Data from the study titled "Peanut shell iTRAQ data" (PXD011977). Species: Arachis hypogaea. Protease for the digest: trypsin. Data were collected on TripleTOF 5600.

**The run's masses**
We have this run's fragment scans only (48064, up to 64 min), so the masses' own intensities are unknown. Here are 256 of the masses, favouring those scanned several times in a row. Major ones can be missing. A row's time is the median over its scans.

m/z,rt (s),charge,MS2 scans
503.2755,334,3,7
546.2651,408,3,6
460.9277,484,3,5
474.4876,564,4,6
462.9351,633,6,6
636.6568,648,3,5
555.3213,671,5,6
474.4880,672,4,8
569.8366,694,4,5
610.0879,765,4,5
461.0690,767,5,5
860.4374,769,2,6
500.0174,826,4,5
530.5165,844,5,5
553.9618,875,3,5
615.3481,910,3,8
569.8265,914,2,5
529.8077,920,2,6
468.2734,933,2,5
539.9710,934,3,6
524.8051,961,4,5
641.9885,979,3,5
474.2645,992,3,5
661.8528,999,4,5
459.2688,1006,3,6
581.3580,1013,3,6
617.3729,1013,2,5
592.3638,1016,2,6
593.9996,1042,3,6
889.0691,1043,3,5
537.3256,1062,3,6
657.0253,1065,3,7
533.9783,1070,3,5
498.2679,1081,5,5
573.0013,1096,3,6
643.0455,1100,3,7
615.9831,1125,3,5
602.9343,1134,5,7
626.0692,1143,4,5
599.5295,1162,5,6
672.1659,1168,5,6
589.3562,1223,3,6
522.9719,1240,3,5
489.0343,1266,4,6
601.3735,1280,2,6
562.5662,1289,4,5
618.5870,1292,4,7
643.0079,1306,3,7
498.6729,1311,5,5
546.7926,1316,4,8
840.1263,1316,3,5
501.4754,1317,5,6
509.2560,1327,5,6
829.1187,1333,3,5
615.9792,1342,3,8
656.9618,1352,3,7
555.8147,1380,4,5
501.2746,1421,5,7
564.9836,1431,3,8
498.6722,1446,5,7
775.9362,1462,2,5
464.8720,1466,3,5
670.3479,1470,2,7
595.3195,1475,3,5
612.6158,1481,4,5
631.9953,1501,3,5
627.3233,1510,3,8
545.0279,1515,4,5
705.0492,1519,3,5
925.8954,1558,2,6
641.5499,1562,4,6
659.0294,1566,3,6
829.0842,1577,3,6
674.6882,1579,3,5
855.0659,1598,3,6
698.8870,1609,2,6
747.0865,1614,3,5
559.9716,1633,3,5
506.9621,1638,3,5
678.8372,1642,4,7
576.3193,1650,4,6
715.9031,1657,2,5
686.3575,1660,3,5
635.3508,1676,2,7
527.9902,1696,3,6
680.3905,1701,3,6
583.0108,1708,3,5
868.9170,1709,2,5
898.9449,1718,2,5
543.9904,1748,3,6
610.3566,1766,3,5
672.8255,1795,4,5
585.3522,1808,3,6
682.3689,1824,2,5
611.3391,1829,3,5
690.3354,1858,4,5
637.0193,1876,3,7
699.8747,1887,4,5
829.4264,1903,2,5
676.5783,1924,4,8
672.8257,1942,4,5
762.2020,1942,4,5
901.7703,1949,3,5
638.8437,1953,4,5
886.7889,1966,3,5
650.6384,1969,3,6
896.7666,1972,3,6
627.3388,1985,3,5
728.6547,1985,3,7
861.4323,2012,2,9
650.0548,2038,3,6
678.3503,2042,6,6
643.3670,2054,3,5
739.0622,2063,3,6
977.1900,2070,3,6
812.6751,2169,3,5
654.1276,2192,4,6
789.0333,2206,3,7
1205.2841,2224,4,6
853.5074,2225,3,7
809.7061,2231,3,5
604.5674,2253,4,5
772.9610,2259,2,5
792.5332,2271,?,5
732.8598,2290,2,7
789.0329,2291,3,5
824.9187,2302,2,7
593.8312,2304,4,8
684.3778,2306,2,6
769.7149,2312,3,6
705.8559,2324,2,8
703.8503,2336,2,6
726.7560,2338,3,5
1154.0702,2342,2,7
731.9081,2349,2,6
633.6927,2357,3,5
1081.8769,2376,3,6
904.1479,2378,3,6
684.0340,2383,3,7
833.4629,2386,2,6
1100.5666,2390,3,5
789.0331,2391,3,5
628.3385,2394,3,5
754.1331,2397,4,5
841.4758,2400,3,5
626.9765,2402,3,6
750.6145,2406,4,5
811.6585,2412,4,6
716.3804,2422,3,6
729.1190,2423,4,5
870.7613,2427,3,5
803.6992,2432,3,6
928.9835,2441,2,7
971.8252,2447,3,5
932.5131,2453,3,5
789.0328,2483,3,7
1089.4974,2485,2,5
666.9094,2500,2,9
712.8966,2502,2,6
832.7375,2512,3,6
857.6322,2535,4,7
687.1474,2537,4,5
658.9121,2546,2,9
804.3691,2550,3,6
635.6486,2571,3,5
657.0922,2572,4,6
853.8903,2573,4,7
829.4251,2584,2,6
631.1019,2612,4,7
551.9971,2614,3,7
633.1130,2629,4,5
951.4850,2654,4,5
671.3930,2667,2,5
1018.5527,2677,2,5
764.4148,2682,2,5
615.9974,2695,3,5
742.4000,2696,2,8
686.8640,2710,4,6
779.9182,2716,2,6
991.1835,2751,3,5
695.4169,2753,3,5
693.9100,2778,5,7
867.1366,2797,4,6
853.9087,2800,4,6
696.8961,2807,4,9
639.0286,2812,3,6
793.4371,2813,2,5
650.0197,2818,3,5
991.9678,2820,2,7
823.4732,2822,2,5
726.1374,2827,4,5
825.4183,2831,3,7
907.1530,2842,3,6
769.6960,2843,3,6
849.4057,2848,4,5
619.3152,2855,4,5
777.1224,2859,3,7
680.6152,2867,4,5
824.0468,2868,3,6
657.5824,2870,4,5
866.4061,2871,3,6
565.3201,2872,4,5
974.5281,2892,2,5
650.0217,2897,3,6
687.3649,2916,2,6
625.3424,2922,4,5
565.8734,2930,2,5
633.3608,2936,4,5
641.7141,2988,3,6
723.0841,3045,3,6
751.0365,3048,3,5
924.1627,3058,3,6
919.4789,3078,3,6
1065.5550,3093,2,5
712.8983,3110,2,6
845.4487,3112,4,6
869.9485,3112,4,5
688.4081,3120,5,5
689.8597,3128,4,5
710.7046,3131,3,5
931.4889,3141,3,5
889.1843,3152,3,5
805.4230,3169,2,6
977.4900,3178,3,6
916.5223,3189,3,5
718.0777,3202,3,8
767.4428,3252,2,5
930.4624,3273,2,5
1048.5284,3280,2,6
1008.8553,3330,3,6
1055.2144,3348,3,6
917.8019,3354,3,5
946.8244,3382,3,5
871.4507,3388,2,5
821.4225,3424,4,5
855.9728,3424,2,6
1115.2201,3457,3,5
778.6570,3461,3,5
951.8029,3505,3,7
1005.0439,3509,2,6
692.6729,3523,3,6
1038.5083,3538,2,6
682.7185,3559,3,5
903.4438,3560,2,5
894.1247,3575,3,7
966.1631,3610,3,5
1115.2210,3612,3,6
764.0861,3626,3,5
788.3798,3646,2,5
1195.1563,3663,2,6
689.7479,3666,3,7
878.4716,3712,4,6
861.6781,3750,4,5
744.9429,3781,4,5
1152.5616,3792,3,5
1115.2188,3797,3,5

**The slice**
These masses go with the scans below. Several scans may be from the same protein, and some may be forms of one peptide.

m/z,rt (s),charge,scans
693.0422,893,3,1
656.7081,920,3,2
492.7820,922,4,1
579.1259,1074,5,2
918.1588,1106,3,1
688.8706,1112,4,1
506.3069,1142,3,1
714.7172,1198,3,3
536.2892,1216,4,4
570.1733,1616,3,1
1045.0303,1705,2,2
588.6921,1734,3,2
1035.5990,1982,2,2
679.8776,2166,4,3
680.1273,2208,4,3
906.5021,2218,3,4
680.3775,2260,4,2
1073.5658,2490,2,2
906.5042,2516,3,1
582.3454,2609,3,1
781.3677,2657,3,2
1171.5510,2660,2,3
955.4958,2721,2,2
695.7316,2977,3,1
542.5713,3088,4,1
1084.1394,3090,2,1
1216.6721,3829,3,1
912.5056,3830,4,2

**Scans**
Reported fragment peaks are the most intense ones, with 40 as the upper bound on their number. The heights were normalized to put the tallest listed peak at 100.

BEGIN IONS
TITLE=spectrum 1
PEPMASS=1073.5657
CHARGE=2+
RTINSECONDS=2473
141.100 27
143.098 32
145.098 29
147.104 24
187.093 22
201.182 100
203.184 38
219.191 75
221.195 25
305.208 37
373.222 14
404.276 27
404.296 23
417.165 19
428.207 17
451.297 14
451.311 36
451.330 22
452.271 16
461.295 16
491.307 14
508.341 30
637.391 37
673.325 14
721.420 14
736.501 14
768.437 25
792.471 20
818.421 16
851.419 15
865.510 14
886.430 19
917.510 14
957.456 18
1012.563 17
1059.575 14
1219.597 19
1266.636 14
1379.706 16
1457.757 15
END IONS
Top candidate: no peptide assigned

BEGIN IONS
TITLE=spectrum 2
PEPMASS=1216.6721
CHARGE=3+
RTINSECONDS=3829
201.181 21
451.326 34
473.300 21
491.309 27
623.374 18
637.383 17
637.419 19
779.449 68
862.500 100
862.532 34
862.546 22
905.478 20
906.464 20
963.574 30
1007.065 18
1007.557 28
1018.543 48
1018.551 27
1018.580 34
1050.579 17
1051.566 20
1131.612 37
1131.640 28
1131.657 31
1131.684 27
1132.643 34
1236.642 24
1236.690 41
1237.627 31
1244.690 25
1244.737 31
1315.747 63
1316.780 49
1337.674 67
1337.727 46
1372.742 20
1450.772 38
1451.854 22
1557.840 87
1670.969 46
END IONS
Top candidate: [+304.2054]-SVPADMLILAGNAIVNEAILTGESTPQWK[+304.2054] as its M+1 isotope, 0.90; alternatively [+304.2054]-SVPADMLILAGNAIVN[+0.9840]EAILTGESTPQWK[+304.2054], 0.05
The extra dalton could be deamidation or an isotope peak.
Protein: Manganese-transporting ATPase PDR2 (Ahy_A08g041056, A0A445C1J5)
Ion assignments for the leading candidate: 862.500 = y4, 1557.840 = b13, 1337.674 = y9, 1315.747 = b10, 1670.969 = b14, 1450.772 = y10, 1132.643 = b8 iso1, 451.326 = y1, 1244.737 = b9, 963.574 = y5, 1131.640 = b8, 491.309 = b2, 1018.551 = b7, 1236.642 = y8, 473.300 = b2-H2O, 905.478 = b6, 637.383 = y2, 1050.579 = y6

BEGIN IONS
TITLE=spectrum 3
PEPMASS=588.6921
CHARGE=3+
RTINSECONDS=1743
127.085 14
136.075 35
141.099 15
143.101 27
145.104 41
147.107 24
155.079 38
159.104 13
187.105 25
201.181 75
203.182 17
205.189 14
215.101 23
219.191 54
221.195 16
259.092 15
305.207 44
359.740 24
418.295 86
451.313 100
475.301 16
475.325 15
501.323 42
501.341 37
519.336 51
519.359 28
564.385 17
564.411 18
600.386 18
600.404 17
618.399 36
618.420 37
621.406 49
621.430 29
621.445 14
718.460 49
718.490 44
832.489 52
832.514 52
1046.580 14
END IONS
Top candidate: [+304.2054]-LTVVDVDPGLK[+304.2054], 0.99
Protein: Elongation factor P (Ahy_B04g071471, A0A444ZKS3)
Ion assignments: 451.313 = y1, 418.295 = b1, 832.514 = b5, 519.336 = b2, 718.490 = y4, 501.341 = b2-H2O, 618.420 = b3, 621.430 = y3, 359.740 = y4++, 564.411 = y2, 600.404 = b3-H2O

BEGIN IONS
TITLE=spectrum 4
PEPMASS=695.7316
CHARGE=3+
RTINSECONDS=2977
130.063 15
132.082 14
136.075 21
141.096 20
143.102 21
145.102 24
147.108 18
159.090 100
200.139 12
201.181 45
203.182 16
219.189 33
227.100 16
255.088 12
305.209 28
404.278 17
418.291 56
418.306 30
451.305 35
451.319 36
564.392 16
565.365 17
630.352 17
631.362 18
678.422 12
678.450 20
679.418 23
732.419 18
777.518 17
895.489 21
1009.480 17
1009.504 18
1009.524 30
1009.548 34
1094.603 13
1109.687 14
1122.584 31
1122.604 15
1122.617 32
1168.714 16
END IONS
Top candidate: [+304.2054]-IFNTN[+0.9840]NLWVNLK[+304.2054], 0.85; alternatively [+304.2054]-IFNTNN[+0.9840]LWVNLK[+304.2054], 0.05
Same sequence; the site is what is uncertain.
Protein: UTP--glucose-1-phosphate uridylyltransferase (Ahy_A03g011249, A0A445DQ58)
Ion assignments for the leading candidate: 159.090 = W immonium, 418.291 = b1, 451.319 = y1, 1009.524 = b6, 679.418 = b3, 895.489 = b5, 678.450 = y3, 565.365 = b2, 777.518 = y4, 564.392 = y2, 1122.604 = b7

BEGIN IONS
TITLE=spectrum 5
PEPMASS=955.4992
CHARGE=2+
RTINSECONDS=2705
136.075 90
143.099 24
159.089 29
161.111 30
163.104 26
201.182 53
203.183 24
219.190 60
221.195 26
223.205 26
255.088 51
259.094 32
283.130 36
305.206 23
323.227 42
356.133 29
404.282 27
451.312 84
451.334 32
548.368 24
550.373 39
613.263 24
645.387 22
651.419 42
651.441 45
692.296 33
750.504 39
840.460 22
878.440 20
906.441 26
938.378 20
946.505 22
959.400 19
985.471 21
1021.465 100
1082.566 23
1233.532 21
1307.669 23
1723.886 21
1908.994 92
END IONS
Top candidate: [+304.2054]-VDAGIADDDEGPK[+304.2054], 0.45
Protein: Uncharacterized protein (Ahy_A08g037487, A0A445BQY1), if the peptide is right
Ion assignments: 451.312 = y1, 404.282 = b1, 548.368 = y2, 946.505 = b7

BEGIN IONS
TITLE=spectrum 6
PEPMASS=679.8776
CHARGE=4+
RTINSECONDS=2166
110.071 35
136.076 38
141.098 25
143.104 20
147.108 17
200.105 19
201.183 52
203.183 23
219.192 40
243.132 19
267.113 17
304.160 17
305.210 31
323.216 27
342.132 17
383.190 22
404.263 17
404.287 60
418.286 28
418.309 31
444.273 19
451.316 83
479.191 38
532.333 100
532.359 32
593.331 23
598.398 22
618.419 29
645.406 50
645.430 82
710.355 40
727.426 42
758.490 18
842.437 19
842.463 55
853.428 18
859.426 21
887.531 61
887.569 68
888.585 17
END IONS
Top candidate: [+304.2054]-VQLLEIAQVPDEHVNEFK[+304.2054], 0.90
Protein: UTP--glucose-1-phosphate uridylyltransferase (Ahy_A03g011249, A0A445DQ58)
Ion assignments: 532.333 = b2, 451.316 = y1, 645.430 = b3, 404.287 = b1, 727.426 = y3, 479.191 = PDEH internal, 110.071 = H immonium, 598.398 = y2, 342.132 = PDE internal

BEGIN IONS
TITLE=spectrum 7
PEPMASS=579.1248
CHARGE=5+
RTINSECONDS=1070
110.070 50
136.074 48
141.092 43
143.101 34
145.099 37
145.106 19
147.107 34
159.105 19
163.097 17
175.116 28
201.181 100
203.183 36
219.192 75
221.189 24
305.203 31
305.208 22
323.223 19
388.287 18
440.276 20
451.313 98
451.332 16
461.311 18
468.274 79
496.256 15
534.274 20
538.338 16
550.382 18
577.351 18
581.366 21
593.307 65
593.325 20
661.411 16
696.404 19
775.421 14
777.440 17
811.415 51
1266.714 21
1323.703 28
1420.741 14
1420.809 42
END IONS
Top candidate: [+304.2054]-YIDDLK[+304.2054]DPGPSGK[+304.2054]PYSAR, 0.90
Protein: fructose-bisphosphatase (Ahy_A04g019694, A0A445DGE4)
Ion assignments: 468.274 = b1, 593.307 = y5, 811.415 = b4, 136.074 = Y immonium, 1420.809 = y11, 175.116 = y1, 1266.714 = y9, 581.366 = b2, 440.276 = a1, 496.256 = y4

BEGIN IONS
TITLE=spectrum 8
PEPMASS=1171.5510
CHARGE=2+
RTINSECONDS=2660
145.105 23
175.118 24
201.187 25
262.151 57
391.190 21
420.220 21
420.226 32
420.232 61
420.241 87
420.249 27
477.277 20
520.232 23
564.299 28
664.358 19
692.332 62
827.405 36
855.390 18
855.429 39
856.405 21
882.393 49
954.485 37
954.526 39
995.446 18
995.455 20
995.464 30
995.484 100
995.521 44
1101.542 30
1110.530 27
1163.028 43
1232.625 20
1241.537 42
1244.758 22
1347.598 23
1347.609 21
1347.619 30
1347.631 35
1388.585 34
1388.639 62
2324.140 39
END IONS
Top candidate: [+304.2054]-DGSQYVFMDLNTFEESR, 0.99
Protein: Elongation factor P (Ahy_B04g071471, A0A444ZKS3)
Ion assignments: 995.484 = y8, 420.241 = b1, 1388.639 = y11, 262.151 = y2, 882.393 = y7, 1163.028 = parent-NH3++, 1241.537 = y10, 855.429 = b5, 954.485 = b6, 1101.542 = b7, 1347.619 = b9, 564.299 = b3, 175.118 = y1, 520.232 = y4, 391.190 = y3

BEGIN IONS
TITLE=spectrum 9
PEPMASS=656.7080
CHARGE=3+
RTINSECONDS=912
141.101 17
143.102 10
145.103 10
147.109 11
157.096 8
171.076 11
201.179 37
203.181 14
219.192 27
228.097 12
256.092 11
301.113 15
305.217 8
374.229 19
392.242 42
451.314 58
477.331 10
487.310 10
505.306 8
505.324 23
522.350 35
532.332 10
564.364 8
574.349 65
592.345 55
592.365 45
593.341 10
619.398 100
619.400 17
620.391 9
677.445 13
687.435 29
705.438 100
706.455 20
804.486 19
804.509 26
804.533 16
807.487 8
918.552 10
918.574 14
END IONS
Top candidate: [+304.2054]-SISIVGGADGTSPAK[+304.2054], 0.99
Protein: PITH domain-containing protein (Ahy_A01g002920, A0A445ERS8)
Ion assignments: 705.438 = b4, 574.349 = b3-H2O, 451.314 = y1, 592.365 = b3, 392.242 = b1, 522.350 = y2, 687.435 = b4-H2O, 804.509 = b5, 505.324 = b2, 619.400 = y3, 301.113 = GGAD internal, 677.445 = a4, 487.310 = b2-H2O, 918.552 = b7, 477.331 = a2, 807.487 = y5, 157.096 = VG internal, 564.364 = a3

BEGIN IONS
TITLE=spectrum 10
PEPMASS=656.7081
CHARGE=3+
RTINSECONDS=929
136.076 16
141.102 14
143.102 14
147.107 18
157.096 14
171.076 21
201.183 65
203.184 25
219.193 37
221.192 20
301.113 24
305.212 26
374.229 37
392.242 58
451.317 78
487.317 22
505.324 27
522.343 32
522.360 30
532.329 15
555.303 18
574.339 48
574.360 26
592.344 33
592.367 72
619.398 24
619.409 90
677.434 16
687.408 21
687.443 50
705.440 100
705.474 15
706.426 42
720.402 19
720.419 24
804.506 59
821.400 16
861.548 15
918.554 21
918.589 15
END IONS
The same precursor as scan 9 and at about the same time. Recurring here: that scan's b2, b3, b4, b5, b7, y1, y2 and y3.
Top candidate: [+304.2054]-SISIVGGADGTSPAK[+304.2054], 0.99
Protein: PITH domain-containing protein (Ahy_A01g002920, A0A445ERS8)
Ion assignments: 705.440 = b4, 619.409 = y3, 451.317 = y1, 592.367 = b3, 804.506 = b5, 392.242 = b1, 687.443 = b4-H2O, 706.426 = y4, 522.360 = y2, 505.324 = b2, 574.360 = b3-H2O, 305.212 = intact tag, 301.113 = GGAD internal, 487.317 = b2-H2O, 918.554 = b7, 861.548 = b6, 157.096 = VG internal

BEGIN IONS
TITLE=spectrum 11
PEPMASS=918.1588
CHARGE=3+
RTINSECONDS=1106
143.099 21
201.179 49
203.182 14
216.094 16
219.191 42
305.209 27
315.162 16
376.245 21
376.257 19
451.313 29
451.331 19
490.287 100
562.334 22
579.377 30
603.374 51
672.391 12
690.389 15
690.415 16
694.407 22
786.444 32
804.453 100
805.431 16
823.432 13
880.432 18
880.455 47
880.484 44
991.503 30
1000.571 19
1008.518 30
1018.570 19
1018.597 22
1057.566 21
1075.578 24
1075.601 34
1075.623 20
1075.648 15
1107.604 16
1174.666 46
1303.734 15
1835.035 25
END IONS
Top candidate: [+304.2054]-ANISNLTGVQGATNVQGEDQK[+304.2054], 0.99
Protein: fructose-bisphosphatase (Ahy_A04g019694, A0A445DGE4)
Ion assignments: 804.453 = b5, 490.287 = b2, 603.374 = b3, 880.455 = y5, 1174.666 = b9, 1075.601 = b8, 786.444 = b5-H2O, 579.377 = y2, 991.503 = y6-NH3, 1008.518 = y6, 451.313 = y1, 305.209 = intact tag, 694.407 = y3, 1018.597 = b7, 376.245 = b1, 1000.571 = b7-H2O, 805.431 = y4-H2O, 690.415 = b4, 1107.604 = y7, 823.432 = y4, 672.391 = b4-H2O

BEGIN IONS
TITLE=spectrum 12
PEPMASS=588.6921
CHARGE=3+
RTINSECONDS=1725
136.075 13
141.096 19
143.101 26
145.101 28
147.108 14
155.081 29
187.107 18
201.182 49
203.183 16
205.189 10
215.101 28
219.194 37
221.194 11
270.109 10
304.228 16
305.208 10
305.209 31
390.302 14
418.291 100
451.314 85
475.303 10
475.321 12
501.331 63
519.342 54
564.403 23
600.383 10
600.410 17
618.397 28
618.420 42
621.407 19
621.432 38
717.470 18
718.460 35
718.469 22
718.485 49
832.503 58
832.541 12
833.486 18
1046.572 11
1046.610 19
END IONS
The same precursor as scan 3 and at about the same time. The peaks in common include scan 3's b1, b2, b3, b5, y1, y2 and y3.
Top candidate: [+304.2054]-LTVVDVDPGLK[+304.2054], 0.99
Protein: Elongation factor P (Ahy_B04g071471, A0A444ZKS3)
Ion assignments: 418.291 = b1, 451.314 = y1, 501.331 = b2-H2O, 832.503 = b5, 519.342 = b2, 618.420 = b3, 621.432 = y3, 305.209 = intact tag, 155.081 = PG internal, 215.101 = VD internal, 564.403 = y2, 718.469 = y4, 1046.610 = b7, 187.107 = VD-CO internal, 717.470 = b4, 833.486 = y5, 600.410 = b3-H2O, 390.302 = a1, 270.109 = DPG internal

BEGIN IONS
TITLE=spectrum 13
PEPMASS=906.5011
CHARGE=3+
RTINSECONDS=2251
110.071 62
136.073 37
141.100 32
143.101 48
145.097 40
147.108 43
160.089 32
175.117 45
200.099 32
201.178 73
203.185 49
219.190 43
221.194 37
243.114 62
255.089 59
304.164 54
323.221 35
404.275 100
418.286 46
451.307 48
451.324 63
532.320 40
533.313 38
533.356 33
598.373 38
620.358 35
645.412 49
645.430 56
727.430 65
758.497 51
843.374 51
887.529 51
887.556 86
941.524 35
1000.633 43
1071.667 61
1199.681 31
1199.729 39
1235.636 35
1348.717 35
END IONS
Compared with scan 6, the neutral mass is about 1.00 Da heavier. The peaks in common include scan 6's b3, y1 and y3.
Top candidate: [+304.2054]-VQLLEIAQVPDEHVN[+0.9840]EFK[+304.2054], 0.98
Protein: UTP--glucose-1-phosphate uridylyltransferase (Ahy_A03g011249, A0A445DQ58)
Ion assignments: 404.275 = b1, 887.556 = b5, 727.430 = y3, 451.324 = y1, 110.071 = H immonium, 1071.667 = b7, 645.430 = b3, 758.497 = b4, 1000.633 = b6, 1199.729 = b8, 941.524 = y5

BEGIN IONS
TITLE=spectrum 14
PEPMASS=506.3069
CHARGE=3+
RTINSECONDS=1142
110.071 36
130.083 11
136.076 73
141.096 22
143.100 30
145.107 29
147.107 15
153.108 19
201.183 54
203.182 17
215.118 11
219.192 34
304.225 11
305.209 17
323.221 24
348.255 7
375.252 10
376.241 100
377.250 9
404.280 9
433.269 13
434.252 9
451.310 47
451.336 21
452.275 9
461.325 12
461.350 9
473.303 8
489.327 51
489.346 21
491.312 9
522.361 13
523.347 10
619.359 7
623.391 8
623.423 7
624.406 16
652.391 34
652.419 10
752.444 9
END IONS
Top candidate: [+304.2054]-AIYLETAK[+304.2054], 0.99
Protein: Acyl-CoA dehydrogenase IBR3 (Ahy_Scaffold6g108257, A0A444WQ05)
Ion assignments: 376.241 = b1, 136.076 = Y immonium, 489.327 = b2, 451.310 = y1, 652.391 = b3, 305.209 = intact tag, 624.406 = a3, 433.269 = y5++, 522.361 = y2, 752.444 = y4, 623.391 = y3, 348.255 = a1

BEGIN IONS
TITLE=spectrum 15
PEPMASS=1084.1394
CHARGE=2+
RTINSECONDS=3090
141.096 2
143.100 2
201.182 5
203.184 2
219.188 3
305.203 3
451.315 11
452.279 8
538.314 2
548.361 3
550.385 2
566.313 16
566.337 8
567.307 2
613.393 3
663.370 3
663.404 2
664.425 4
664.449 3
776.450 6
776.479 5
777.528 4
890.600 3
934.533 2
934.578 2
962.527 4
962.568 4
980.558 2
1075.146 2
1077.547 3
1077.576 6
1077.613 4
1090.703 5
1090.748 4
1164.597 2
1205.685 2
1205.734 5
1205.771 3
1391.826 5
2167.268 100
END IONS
Top candidate: [+304.2054]-FNPLWN[+0.9840]SLILGGVK[+304.2054], 0.99
Protein: Proteasome subunit beta (Ahy_A06g027479, A0A445CNU0)
Ion assignments: 2167.268 = parent, 566.313 = b2, 451.315 = y1, 452.279 = b1, 776.450 = b4, 1077.576 = b6, 1090.703 = y8, 1205.734 = y9, 1391.826 = y10, 664.425 = y4, 962.527 = b5, 777.528 = y5, 890.600 = y6, 663.370 = b3, 1164.597 = b7, 1075.146 = parent-H2O++, 550.385 = y2

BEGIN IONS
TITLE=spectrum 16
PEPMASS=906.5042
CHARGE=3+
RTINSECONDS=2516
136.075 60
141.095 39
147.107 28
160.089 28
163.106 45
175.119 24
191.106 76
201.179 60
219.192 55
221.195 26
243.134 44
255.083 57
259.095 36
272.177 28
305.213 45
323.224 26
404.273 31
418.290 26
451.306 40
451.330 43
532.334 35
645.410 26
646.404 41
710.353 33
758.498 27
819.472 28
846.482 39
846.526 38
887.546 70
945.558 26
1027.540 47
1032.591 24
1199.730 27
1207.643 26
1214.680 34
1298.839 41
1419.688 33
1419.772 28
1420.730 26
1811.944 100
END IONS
The same precursor as scan 13, but 4 min later. The peaks in common include scan 13's b1, b4, b5 and b8.
Top candidate: [+304.2054]-VQLLEIAQVPDEHVN[+0.9840]EFK[+304.2054], 0.65
Protein: UTP--glucose-1-phosphate uridylyltransferase (Ahy_A03g011249, A0A445DQ58), if the peptide is right
Ion assignments: 887.546 = b5, 305.213 = intact tag, 451.306 = y1, 532.334 = b2, 1419.688 = y9, 710.353 = y9++, 404.273 = b1, 1199.730 = b8, 758.498 = b4, 645.410 = b3, 1207.643 = y7

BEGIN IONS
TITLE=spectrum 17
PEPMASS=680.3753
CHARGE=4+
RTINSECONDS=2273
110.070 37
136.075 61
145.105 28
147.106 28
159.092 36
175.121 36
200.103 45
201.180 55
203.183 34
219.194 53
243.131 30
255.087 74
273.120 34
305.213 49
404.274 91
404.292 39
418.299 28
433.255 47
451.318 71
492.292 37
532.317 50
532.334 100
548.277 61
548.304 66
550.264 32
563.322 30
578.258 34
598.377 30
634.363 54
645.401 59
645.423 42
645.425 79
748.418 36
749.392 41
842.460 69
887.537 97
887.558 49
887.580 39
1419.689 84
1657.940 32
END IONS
Top candidate: [+304.2054]-VQLLEIAQVPDEHVN[+0.9840]EFK[+304.2054] as its M+1 isotope, 0.65; alternatively [+304.2054]-VQLLEIAQ[+0.9840]VPDEHVN[+0.9840]EFK[+304.2054], 0.15
The extra dalton could be deamidation or an isotope peak.
Protein: UTP--glucose-1-phosphate uridylyltransferase (Ahy_A03g011249, A0A445DQ58), if the peptide is right
Ion assignments for the leading candidate: 532.334 = b2, 404.274 = b1, 1419.689 = y9, 451.318 = y1, 842.460 = y4, 305.213 = intact tag, 887.558 = b5, 645.423 = b3, 110.070 = H immonium, 598.377 = y2

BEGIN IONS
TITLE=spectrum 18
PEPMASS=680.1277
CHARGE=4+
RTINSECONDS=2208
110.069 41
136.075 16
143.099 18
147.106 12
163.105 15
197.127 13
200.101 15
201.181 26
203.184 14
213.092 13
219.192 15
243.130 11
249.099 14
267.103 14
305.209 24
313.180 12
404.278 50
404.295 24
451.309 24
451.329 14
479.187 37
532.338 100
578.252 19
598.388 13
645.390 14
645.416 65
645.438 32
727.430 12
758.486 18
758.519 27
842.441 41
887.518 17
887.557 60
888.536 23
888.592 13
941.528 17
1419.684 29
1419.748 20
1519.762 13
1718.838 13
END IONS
The same neutral mass as scan 13, in a different charge state. Recurring here: that scan's b1, b3, b5, y3 and y5.
Top candidate: [+304.2054]-VQLLEIAQVPDEHVN[+0.9840]EFK[+304.2054], 0.99
Protein: UTP--glucose-1-phosphate uridylyltransferase (Ahy_A03g011249, A0A445DQ58)
Ion assignments: 532.338 = b2, 645.416 = b3, 887.557 = b5, 404.278 = b1, 110.069 = H immonium, 842.441 = y4, 479.187 = PDEH internal, 1419.684 = y9, 758.519 = b4, 578.252 = PDEHV internal, 941.528 = y5, 200.101 = AQ internal, 197.127 = VP internal, 598.388 = y2, 727.430 = y3

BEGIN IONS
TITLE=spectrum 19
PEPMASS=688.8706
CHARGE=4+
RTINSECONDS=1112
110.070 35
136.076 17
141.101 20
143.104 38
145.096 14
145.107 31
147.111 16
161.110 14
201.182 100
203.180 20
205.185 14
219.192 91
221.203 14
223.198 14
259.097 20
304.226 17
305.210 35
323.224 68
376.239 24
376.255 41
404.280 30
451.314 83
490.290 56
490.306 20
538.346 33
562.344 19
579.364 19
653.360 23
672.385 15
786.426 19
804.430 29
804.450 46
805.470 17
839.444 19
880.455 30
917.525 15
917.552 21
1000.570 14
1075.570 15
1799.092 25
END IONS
Same neutral mass as scan 11, in a different charge state and at about the same time. The peaks in common include scan 11's b1, b2, b5, y1 and y5.
Top candidate: [+304.2054]-ANISNLTGVQGATNVQGEDQK[+304.2054], 0.90
Protein: fructose-bisphosphatase (Ahy_A04g019694, A0A445DGE4)
Ion assignments: 451.314 = y1, 490.290 = b2, 804.450 = b5, 376.255 = b1, 305.210 = intact tag, 880.455 = y5, 786.426 = b5-H2O, 562.344 = y2-NH3, 839.444 = y13++, 917.525 = b6, 1075.570 = y18++, 1000.570 = b7-H2O

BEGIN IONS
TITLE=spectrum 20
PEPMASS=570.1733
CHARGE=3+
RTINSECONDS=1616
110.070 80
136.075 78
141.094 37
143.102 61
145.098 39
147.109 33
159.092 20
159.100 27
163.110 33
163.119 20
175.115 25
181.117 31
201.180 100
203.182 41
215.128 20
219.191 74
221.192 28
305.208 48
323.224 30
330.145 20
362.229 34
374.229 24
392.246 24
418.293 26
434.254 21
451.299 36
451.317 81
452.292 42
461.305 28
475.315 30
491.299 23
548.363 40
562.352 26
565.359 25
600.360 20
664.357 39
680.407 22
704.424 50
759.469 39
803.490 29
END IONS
Top candidate: unidentified

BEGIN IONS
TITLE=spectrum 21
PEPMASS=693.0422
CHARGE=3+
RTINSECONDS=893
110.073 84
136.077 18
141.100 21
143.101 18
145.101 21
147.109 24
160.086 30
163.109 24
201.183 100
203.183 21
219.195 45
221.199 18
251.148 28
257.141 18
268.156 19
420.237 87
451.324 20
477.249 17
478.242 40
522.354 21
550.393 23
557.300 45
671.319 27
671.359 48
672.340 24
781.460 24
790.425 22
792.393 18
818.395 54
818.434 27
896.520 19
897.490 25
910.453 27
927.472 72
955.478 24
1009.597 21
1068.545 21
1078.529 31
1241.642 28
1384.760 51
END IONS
Top candidate: [+304.2054]-DHNFHLLDGSSVK[+304.2054], 0.99
Protein: Protein kinase domain-containing protein (Ahy_A07g034302, A0A445CBV1)
Ion assignments: 420.237 = b1, 110.073 = H immonium, 818.395 = b4, 557.300 = b2, 478.242 = b5++, 781.460 = y5, 955.478 = b5, 550.393 = y2, 1009.597 = y7, 1068.545 = b6, 451.324 = y1, 896.520 = y6

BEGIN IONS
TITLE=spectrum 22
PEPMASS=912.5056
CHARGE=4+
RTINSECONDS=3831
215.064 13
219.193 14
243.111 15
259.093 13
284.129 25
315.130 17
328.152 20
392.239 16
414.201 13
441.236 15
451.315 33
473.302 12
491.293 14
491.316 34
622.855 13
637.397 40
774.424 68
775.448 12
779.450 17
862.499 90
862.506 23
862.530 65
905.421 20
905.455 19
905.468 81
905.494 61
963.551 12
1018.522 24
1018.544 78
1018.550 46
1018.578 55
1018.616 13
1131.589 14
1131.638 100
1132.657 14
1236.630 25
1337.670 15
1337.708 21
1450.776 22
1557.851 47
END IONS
Top candidate: [+304.2054]-SVPADMLILAGNAIVNEAILTGESTPQWK[+304.2054], 0.99
Protein: Manganese-transporting ATPase PDR2 (Ahy_A08g041056, A0A445C1J5)
Ion assignments: 1131.638 = b8, 905.468 = b6, 774.424 = b5, 1557.851 = b13, 1018.550 = b7, 637.397 = y2, 491.316 = b2, 451.315 = y1, 1236.630 = y8, 862.506 = y4, 1450.776 = y10, 1337.708 = y9, 315.130 = NEA internal, 392.239 = b1, 473.302 = b2-H2O, 963.551 = y5

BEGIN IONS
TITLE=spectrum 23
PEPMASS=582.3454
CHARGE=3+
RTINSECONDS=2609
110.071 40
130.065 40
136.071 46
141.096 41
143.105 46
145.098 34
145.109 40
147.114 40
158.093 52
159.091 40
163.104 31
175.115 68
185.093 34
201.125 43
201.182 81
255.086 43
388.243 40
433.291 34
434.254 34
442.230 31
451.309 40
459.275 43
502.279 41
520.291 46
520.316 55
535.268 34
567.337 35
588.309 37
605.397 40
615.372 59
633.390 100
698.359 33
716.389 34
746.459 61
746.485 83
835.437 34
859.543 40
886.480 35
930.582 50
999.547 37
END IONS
Top candidate: [+304.2054]-QSILLAVQELGNR, 0.99
Protein: RNA helicase (Ahy_A03g013368, A0A445DVI1)
Ion assignments: 633.390 = b3, 175.115 = y1, 746.459 = b4, 615.372 = b3-H2O, 158.093 = y1-NH3, 930.582 = b6, 520.291 = b2, 459.275 = y4, 502.279 = b2-H2O, 859.543 = b5, 605.397 = a3, 588.309 = y5, 999.547 = y9, 886.480 = y8, 698.359 = y6-H2O, 442.230 = y4-NH3

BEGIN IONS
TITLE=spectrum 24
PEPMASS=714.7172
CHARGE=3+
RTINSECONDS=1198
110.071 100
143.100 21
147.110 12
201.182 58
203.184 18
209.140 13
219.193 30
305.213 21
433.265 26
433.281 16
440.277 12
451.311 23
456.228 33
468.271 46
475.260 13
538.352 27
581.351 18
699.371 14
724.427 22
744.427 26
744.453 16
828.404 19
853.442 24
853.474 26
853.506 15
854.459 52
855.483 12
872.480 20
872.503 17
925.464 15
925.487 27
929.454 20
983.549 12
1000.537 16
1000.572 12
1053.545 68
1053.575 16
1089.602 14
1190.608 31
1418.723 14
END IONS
Top candidate: [+304.2054]-YLSGEAQHVEWSK[+304.2054], 0.99
Protein: UTP--glucose-1-phosphate uridylyltransferase (Ahy_A03g011249, A0A445DQ58)
Ion assignments: 110.071 = H immonium, 1053.545 = b7, 854.459 = b5, 468.271 = b1, 1190.608 = b8, 925.487 = b6, 538.352 = y2, 853.474 = y4, 451.311 = y1, 724.427 = y3, 305.213 = intact tag, 581.351 = b2, 1089.602 = y6, 1418.723 = b10, 440.277 = a1

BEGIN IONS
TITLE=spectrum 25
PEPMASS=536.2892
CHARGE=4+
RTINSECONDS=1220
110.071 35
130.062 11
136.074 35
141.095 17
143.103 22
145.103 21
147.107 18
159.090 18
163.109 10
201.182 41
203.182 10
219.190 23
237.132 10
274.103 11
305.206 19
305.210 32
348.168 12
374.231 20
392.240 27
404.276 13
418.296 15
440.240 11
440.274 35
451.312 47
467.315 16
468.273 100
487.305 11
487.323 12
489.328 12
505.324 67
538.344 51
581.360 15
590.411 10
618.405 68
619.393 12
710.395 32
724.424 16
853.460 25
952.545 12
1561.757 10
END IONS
Same neutral mass as scan 24, in a different charge state and at about the same time. Shared peaks include that scan's b1, b2, y1, y2, y3 and y4.
Top candidate: [+304.2054]-YLSGEAQHVEWSK[+304.2054], 0.99
Protein: UTP--glucose-1-phosphate uridylyltransferase (Ahy_A03g011249, A0A445DQ58)
Ion assignments: 468.273 = b1, 538.344 = y2, 451.312 = y1, 136.074 = Y immonium, 440.274 = a1, 110.071 = H immonium, 305.210 = intact tag, 853.460 = y4, 159.090 = W immonium, 724.424 = y3, 581.360 = b2, 952.545 = y5, 274.103 = SGE internal, 1561.757 = y11

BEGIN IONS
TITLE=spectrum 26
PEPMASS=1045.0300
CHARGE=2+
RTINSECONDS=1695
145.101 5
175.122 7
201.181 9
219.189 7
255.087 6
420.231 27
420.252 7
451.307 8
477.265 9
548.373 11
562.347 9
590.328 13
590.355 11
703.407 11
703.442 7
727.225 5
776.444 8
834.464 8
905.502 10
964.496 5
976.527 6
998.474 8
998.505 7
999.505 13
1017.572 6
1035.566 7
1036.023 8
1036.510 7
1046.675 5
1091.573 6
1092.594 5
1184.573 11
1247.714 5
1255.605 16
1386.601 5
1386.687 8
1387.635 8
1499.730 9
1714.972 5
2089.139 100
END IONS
Top candidate: [+304.2054]-DGILMAADTGGSYGSTLR, 0.99
Protein: Proteasome subunit beta (Ahy_A06g027479, A0A445CNU0)
Ion assignments: 420.231 = b1, 1255.605 = y13, 590.355 = b3, 1184.573 = y12, 905.502 = b6, 477.265 = b2, 1499.730 = y15, 562.347 = a3, 1036.023 = parent-H2O++, 834.464 = b5, 998.505 = y10, 703.442 = b4, 1036.510 = parent-NH3++, 175.122 = y1, 1091.573 = b8, 976.527 = b7

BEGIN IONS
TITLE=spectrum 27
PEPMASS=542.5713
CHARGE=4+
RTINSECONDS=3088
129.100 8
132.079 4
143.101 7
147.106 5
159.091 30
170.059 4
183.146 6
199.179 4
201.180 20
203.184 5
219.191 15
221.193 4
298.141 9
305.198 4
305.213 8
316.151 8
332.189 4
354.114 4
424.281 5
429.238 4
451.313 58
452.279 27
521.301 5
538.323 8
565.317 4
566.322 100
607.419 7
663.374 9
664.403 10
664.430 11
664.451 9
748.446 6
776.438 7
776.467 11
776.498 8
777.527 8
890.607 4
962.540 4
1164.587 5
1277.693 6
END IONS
The same neutral mass as scan 15, in a different charge state and at about the same time. The peaks in common include that scan's b3, b4, b5, b7, y1, y4, y5 and y6.
Top candidate: [+304.2054]-FNPLWN[+0.9840]SLILGGVK[+304.2054], 0.95
Protein: Proteasome subunit beta (Ahy_A06g027479, A0A445CNU0)
Ion assignments: 566.322 = b2, 451.313 = y1, 159.091 = W immonium, 452.279 = b1, 664.430 = y4, 776.467 = b4, 298.141 = N[+0.9840]SL-H2O internal, 663.374 = b3, 538.323 = parent-NH3++++, 305.213 = intact tag, 316.151 = N[+0.9840]SL internal, 777.527 = y5, 607.419 = y3, 1277.693 = b8, 1164.587 = b7, 424.281 = a1, 890.607 = y6, 962.540 = b5

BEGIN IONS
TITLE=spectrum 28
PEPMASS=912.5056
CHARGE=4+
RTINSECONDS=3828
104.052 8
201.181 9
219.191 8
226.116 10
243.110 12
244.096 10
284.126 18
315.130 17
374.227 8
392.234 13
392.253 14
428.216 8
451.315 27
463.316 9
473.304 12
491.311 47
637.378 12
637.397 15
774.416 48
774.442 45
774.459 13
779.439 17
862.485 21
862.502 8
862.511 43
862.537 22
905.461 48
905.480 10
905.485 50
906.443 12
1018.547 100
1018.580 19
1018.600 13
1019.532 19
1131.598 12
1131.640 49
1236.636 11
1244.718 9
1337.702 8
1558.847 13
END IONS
Same precursor as scan 22 and at about the same time. Recurring here: scan 22's b6, b7, b8, y1, y2, y4, y8 and y9.
Top candidate: [+304.2054]-SVPADMLILAGNAIVNEAILTGESTPQWK[+304.2054], 0.90
Protein: Manganese-transporting ATPase PDR2 (Ahy_A08g041056, A0A445C1J5)
Ion assignments: 1018.547 = b7, 1131.640 = b8, 905.461 = b6, 491.311 = b2, 774.442 = b5, 862.511 = y4, 451.315 = y1, 315.130 = NEA internal, 637.397 = y2, 243.110 = AGN internal, 473.304 = b2-H2O, 1236.636 = y8, 226.116 = PQ internal, 1244.718 = b9, 463.316 = a2, 1337.702 = y9, 104.052 = M immonium

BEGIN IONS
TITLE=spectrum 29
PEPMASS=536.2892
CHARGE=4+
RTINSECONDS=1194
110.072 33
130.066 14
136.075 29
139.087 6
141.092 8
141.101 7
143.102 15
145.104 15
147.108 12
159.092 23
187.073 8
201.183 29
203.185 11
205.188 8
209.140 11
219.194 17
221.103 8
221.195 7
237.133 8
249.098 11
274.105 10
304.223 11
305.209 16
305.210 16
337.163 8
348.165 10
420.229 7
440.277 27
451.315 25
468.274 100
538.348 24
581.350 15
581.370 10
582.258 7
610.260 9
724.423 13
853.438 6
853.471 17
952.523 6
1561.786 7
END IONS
Same precursor as scan 25 and at about the same time. The peaks in common include that scan's b1, y1, y2, y3, y4 and y11.
Top candidate: [+304.2054]-YLSGEAQHVEWSK[+304.2054], 0.99
Protein: UTP--glucose-1-phosphate uridylyltransferase (Ahy_A03g011249, A0A445DQ58)
Ion assignments: 468.274 = b1, 110.072 = H immonium, 136.075 = Y immonium, 440.277 = a1, 451.315 = y1, 538.348 = y2, 159.092 = W immonium, 853.471 = y4, 305.210 = intact tag, 724.423 = y3, 209.140 = HV-CO internal, 337.163 = AQH internal, 237.133 = HV internal, 1561.786 = y11, 952.523 = y5

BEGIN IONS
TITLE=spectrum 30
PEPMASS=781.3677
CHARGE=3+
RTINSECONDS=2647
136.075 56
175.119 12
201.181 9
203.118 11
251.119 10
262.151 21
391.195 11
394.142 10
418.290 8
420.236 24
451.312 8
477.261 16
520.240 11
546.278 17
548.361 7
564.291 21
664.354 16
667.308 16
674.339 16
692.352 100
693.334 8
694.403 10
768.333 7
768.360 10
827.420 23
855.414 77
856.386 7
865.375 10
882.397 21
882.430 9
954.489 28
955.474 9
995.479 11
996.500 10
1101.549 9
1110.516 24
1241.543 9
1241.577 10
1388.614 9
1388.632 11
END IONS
Same neutral mass as scan 8, at another charge and at about the same time. Recurring here: scan 8's y1, y2, y3, y4, y7, y8, y10 and y11.
Top candidate: [+304.2054]-DGSQYVFMDLNTFEESR, 0.99
Protein: Elongation factor P (Ahy_B04g071471, A0A444ZKS3)
Ion assignments: 692.352 = b4, 855.414 = b5, 136.075 = Y immonium, 954.489 = b6, 1110.516 = y9, 420.236 = b1, 827.420 = a5, 262.151 = y2, 564.291 = b3, 882.397 = y7, 546.278 = b3-H2O, 477.261 = b2, 664.354 = a4, 667.308 = y5, 674.339 = b4-H2O, 175.119 = y1, 520.240 = y4, 391.195 = y3, 995.479 = y8, 394.142 = FMD internal, 768.360 = y6, 865.375 = y7-NH3, 1388.614 = y11, 1101.549 = b7, 1241.543 = y10

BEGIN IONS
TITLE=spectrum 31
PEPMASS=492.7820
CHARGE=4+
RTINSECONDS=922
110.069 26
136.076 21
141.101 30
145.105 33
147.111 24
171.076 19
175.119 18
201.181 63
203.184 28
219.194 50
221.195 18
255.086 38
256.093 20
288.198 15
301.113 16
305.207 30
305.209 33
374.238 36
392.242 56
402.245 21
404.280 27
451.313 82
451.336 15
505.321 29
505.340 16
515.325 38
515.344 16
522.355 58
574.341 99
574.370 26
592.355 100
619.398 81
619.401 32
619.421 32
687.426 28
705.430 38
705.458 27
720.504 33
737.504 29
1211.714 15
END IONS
Same neutral mass as scan 9, at another charge and at about the same time. Shared peaks include that scan's b1, b2, b3, b4, y1, y2 and y3.
Top candidate: [+304.2054]-SISIVGGADGTSPAK[+304.2054], 0.99
Protein: PITH domain-containing protein (Ahy_A01g002920, A0A445ERS8)
Ion assignments: 592.355 = b3, 574.341 = b3-H2O, 451.313 = y1, 522.355 = y2, 392.242 = b1, 705.430 = b4, 305.209 = intact tag, 619.401 = y3, 505.321 = b2, 687.426 = b4-H2O, 301.113 = GGAD internal

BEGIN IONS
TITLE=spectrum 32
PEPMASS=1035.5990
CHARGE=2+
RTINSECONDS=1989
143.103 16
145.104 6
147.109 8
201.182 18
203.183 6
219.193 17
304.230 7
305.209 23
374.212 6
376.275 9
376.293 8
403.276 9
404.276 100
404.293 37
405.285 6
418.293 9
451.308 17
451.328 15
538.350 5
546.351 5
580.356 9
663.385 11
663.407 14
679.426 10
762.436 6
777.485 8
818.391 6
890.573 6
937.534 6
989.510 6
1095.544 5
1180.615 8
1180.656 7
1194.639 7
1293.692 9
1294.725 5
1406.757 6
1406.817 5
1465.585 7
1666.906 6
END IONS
Top candidate: [+304.2054]-VPLYIGSVEEVEK[+304.2054], 0.90
Protein: fructose-bisphosphatase (Ahy_A04g019694, A0A445DGE4)
Ion assignments: 404.276 = b1, 305.209 = intact tag, 451.308 = y1, 679.426 = y3, 1293.692 = y9, 580.356 = y2, 777.485 = b4, 376.293 = a1, 1180.656 = y8, 890.573 = b5, 1666.906 = y12

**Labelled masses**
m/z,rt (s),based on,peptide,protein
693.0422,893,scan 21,[+304.2054]-DHNFHLLDGSSVK[+304.2054],Protein kinase domain-containing protein (A0A445CBV1)
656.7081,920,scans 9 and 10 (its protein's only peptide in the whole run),[+304.2054]-SISIVGGADGTSPAK[+304.2054],PITH domain-containing protein (A0A445ERS8) (rests on one peptide)
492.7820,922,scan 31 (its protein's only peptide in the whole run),[+304.2054]-SISIVGGADGTSPAK[+304.2054],PITH domain-containing protein (A0A445ERS8) (rests on one peptide)
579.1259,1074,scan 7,[+304.2054]-YIDDLK[+304.2054]DPGPSGK[+304.2054]PYSAR,fructose-bisphosphatase (A0A445DGE4)
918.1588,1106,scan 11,[+304.2054]-ANISNLTGVQGATNVQGEDQK[+304.2054],fructose-bisphosphatase (A0A445DGE4)
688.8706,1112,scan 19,[+304.2054]-ANISNLTGVQGATNVQGEDQK[+304.2054],fructose-bisphosphatase (A0A445DGE4)
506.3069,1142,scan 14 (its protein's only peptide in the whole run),[+304.2054]-AIYLETAK[+304.2054],Acyl-CoA dehydrogenase IBR3 (A0A444WQ05) (rests on one peptide)
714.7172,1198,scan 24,[+304.2054]-YLSGEAQHVEWSK[+304.2054],UTP--glucose-1-phosphate uridylyltransferase (A0A445DQ58)
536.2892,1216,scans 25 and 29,[+304.2054]-YLSGEAQHVEWSK[+304.2054],UTP--glucose-1-phosphate uridylyltransferase (A0A445DQ58)
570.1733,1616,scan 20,no label,-
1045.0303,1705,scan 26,[+304.2054]-DGILMAADTGGSYGSTLR,Proteasome subunit beta (A0A445CNU0)
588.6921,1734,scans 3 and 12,[+304.2054]-LTVVDVDPGLK[+304.2054],Elongation factor P (A0A444ZKS3)
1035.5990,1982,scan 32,[+304.2054]-VPLYIGSVEEVEK[+304.2054],fructose-bisphosphatase (A0A445DGE4)
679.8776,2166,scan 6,[+304.2054]-VQLLEIAQVPDEHVNEFK[+304.2054],UTP--glucose-1-phosphate uridylyltransferase (A0A445DQ58)
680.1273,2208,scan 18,[+304.2054]-VQLLEIAQVPDEHVN[+0.9840]EFK[+304.2054],UTP--glucose-1-phosphate uridylyltransferase (A0A445DQ58)
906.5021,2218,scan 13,[+304.2054]-VQLLEIAQVPDEHVN[+0.9840]EFK[+304.2054],UTP--glucose-1-phosphate uridylyltransferase (A0A445DQ58)
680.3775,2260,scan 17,[+304.2054]-VQLLEIAQVPDEHVN[+0.9840]EFK[+304.2054] as its M+1 isotope (uncertain),"UTP--glucose-1-phosphate uridylyltransferase (A0A445DQ58), if the peptide is right"
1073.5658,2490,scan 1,no label,-
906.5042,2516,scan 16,[+304.2054]-VQLLEIAQVPDEHVN[+0.9840]EFK[+304.2054] (uncertain),"UTP--glucose-1-phosphate uridylyltransferase (A0A445DQ58), if the peptide is right"
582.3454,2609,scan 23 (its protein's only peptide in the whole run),[+304.2054]-QSILLAVQELGNR,RNA helicase (A0A445DVI1) (rests on one peptide)
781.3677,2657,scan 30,[+304.2054]-DGSQYVFMDLNTFEESR,Elongation factor P (A0A444ZKS3)
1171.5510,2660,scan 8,[+304.2054]-DGSQYVFMDLNTFEESR,Elongation factor P (A0A444ZKS3)
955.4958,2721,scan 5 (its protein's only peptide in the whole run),[+304.2054]-VDAGIADDDEGPK[+304.2054] (only a guess),"Uncharacterized protein (A0A445BQY1), if the peptide is right (rests on one peptide)"
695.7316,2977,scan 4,[+304.2054]-IFNTN[+0.9840]NLWVNLK[+304.2054] (site uncertain),UTP--glucose-1-phosphate uridylyltransferase (A0A445DQ58)
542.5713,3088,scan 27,[+304.2054]-FNPLWN[+0.9840]SLILGGVK[+304.2054],Proteasome subunit beta (A0A445CNU0)
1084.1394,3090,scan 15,[+304.2054]-FNPLWN[+0.9840]SLILGGVK[+304.2054],Proteasome subunit beta (A0A445CNU0)
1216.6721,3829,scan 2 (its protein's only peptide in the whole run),[+304.2054]-SVPADMLILAGNAIVNEAILTGESTPQWK[+304.2054] as its M+1 isotope,Manganese-transporting ATPase PDR2 (A0A445C1J5) (rests on one peptide)
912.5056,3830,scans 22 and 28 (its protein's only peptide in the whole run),[+304.2054]-SVPADMLILAGNAIVNEAILTGESTPQWK[+304.2054],Manganese-transporting ATPase PDR2 (A0A445C1J5) (rests on one peptide)

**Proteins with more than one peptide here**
- Scans 3, 8, 12 and 30: 2 peptides of Elongation factor P (Ahy_B04g071471, A0A444ZKS3). These scans cover residues 128-144 and 183-193 of its 237 residues.
- Scans 4, 6, 13, 18, 24, 25 and 29: 3 peptides of UTP--glucose-1-phosphate uridylyltransferase (Ahy_A03g011249, A0A445DQ58). These scans cover residues 42-54, 273-290 and 297-308 of its 475 residues. Scans 16 and 17 may belong here too.
- Scans 7, 11, 19 and 32: 3 peptides of fructose-bisphosphatase (Ahy_A04g019694, A0A445DGE4). These scans cover residues 114-134, 305-322 and 393-405 of its 411 residues.
- Scans 15, 26 and 27: 2 peptides of Proteasome subunit beta (Ahy_A06g027479, A0A445CNU0). These scans cover residues 28-45 and 113-126 of its 233 residues.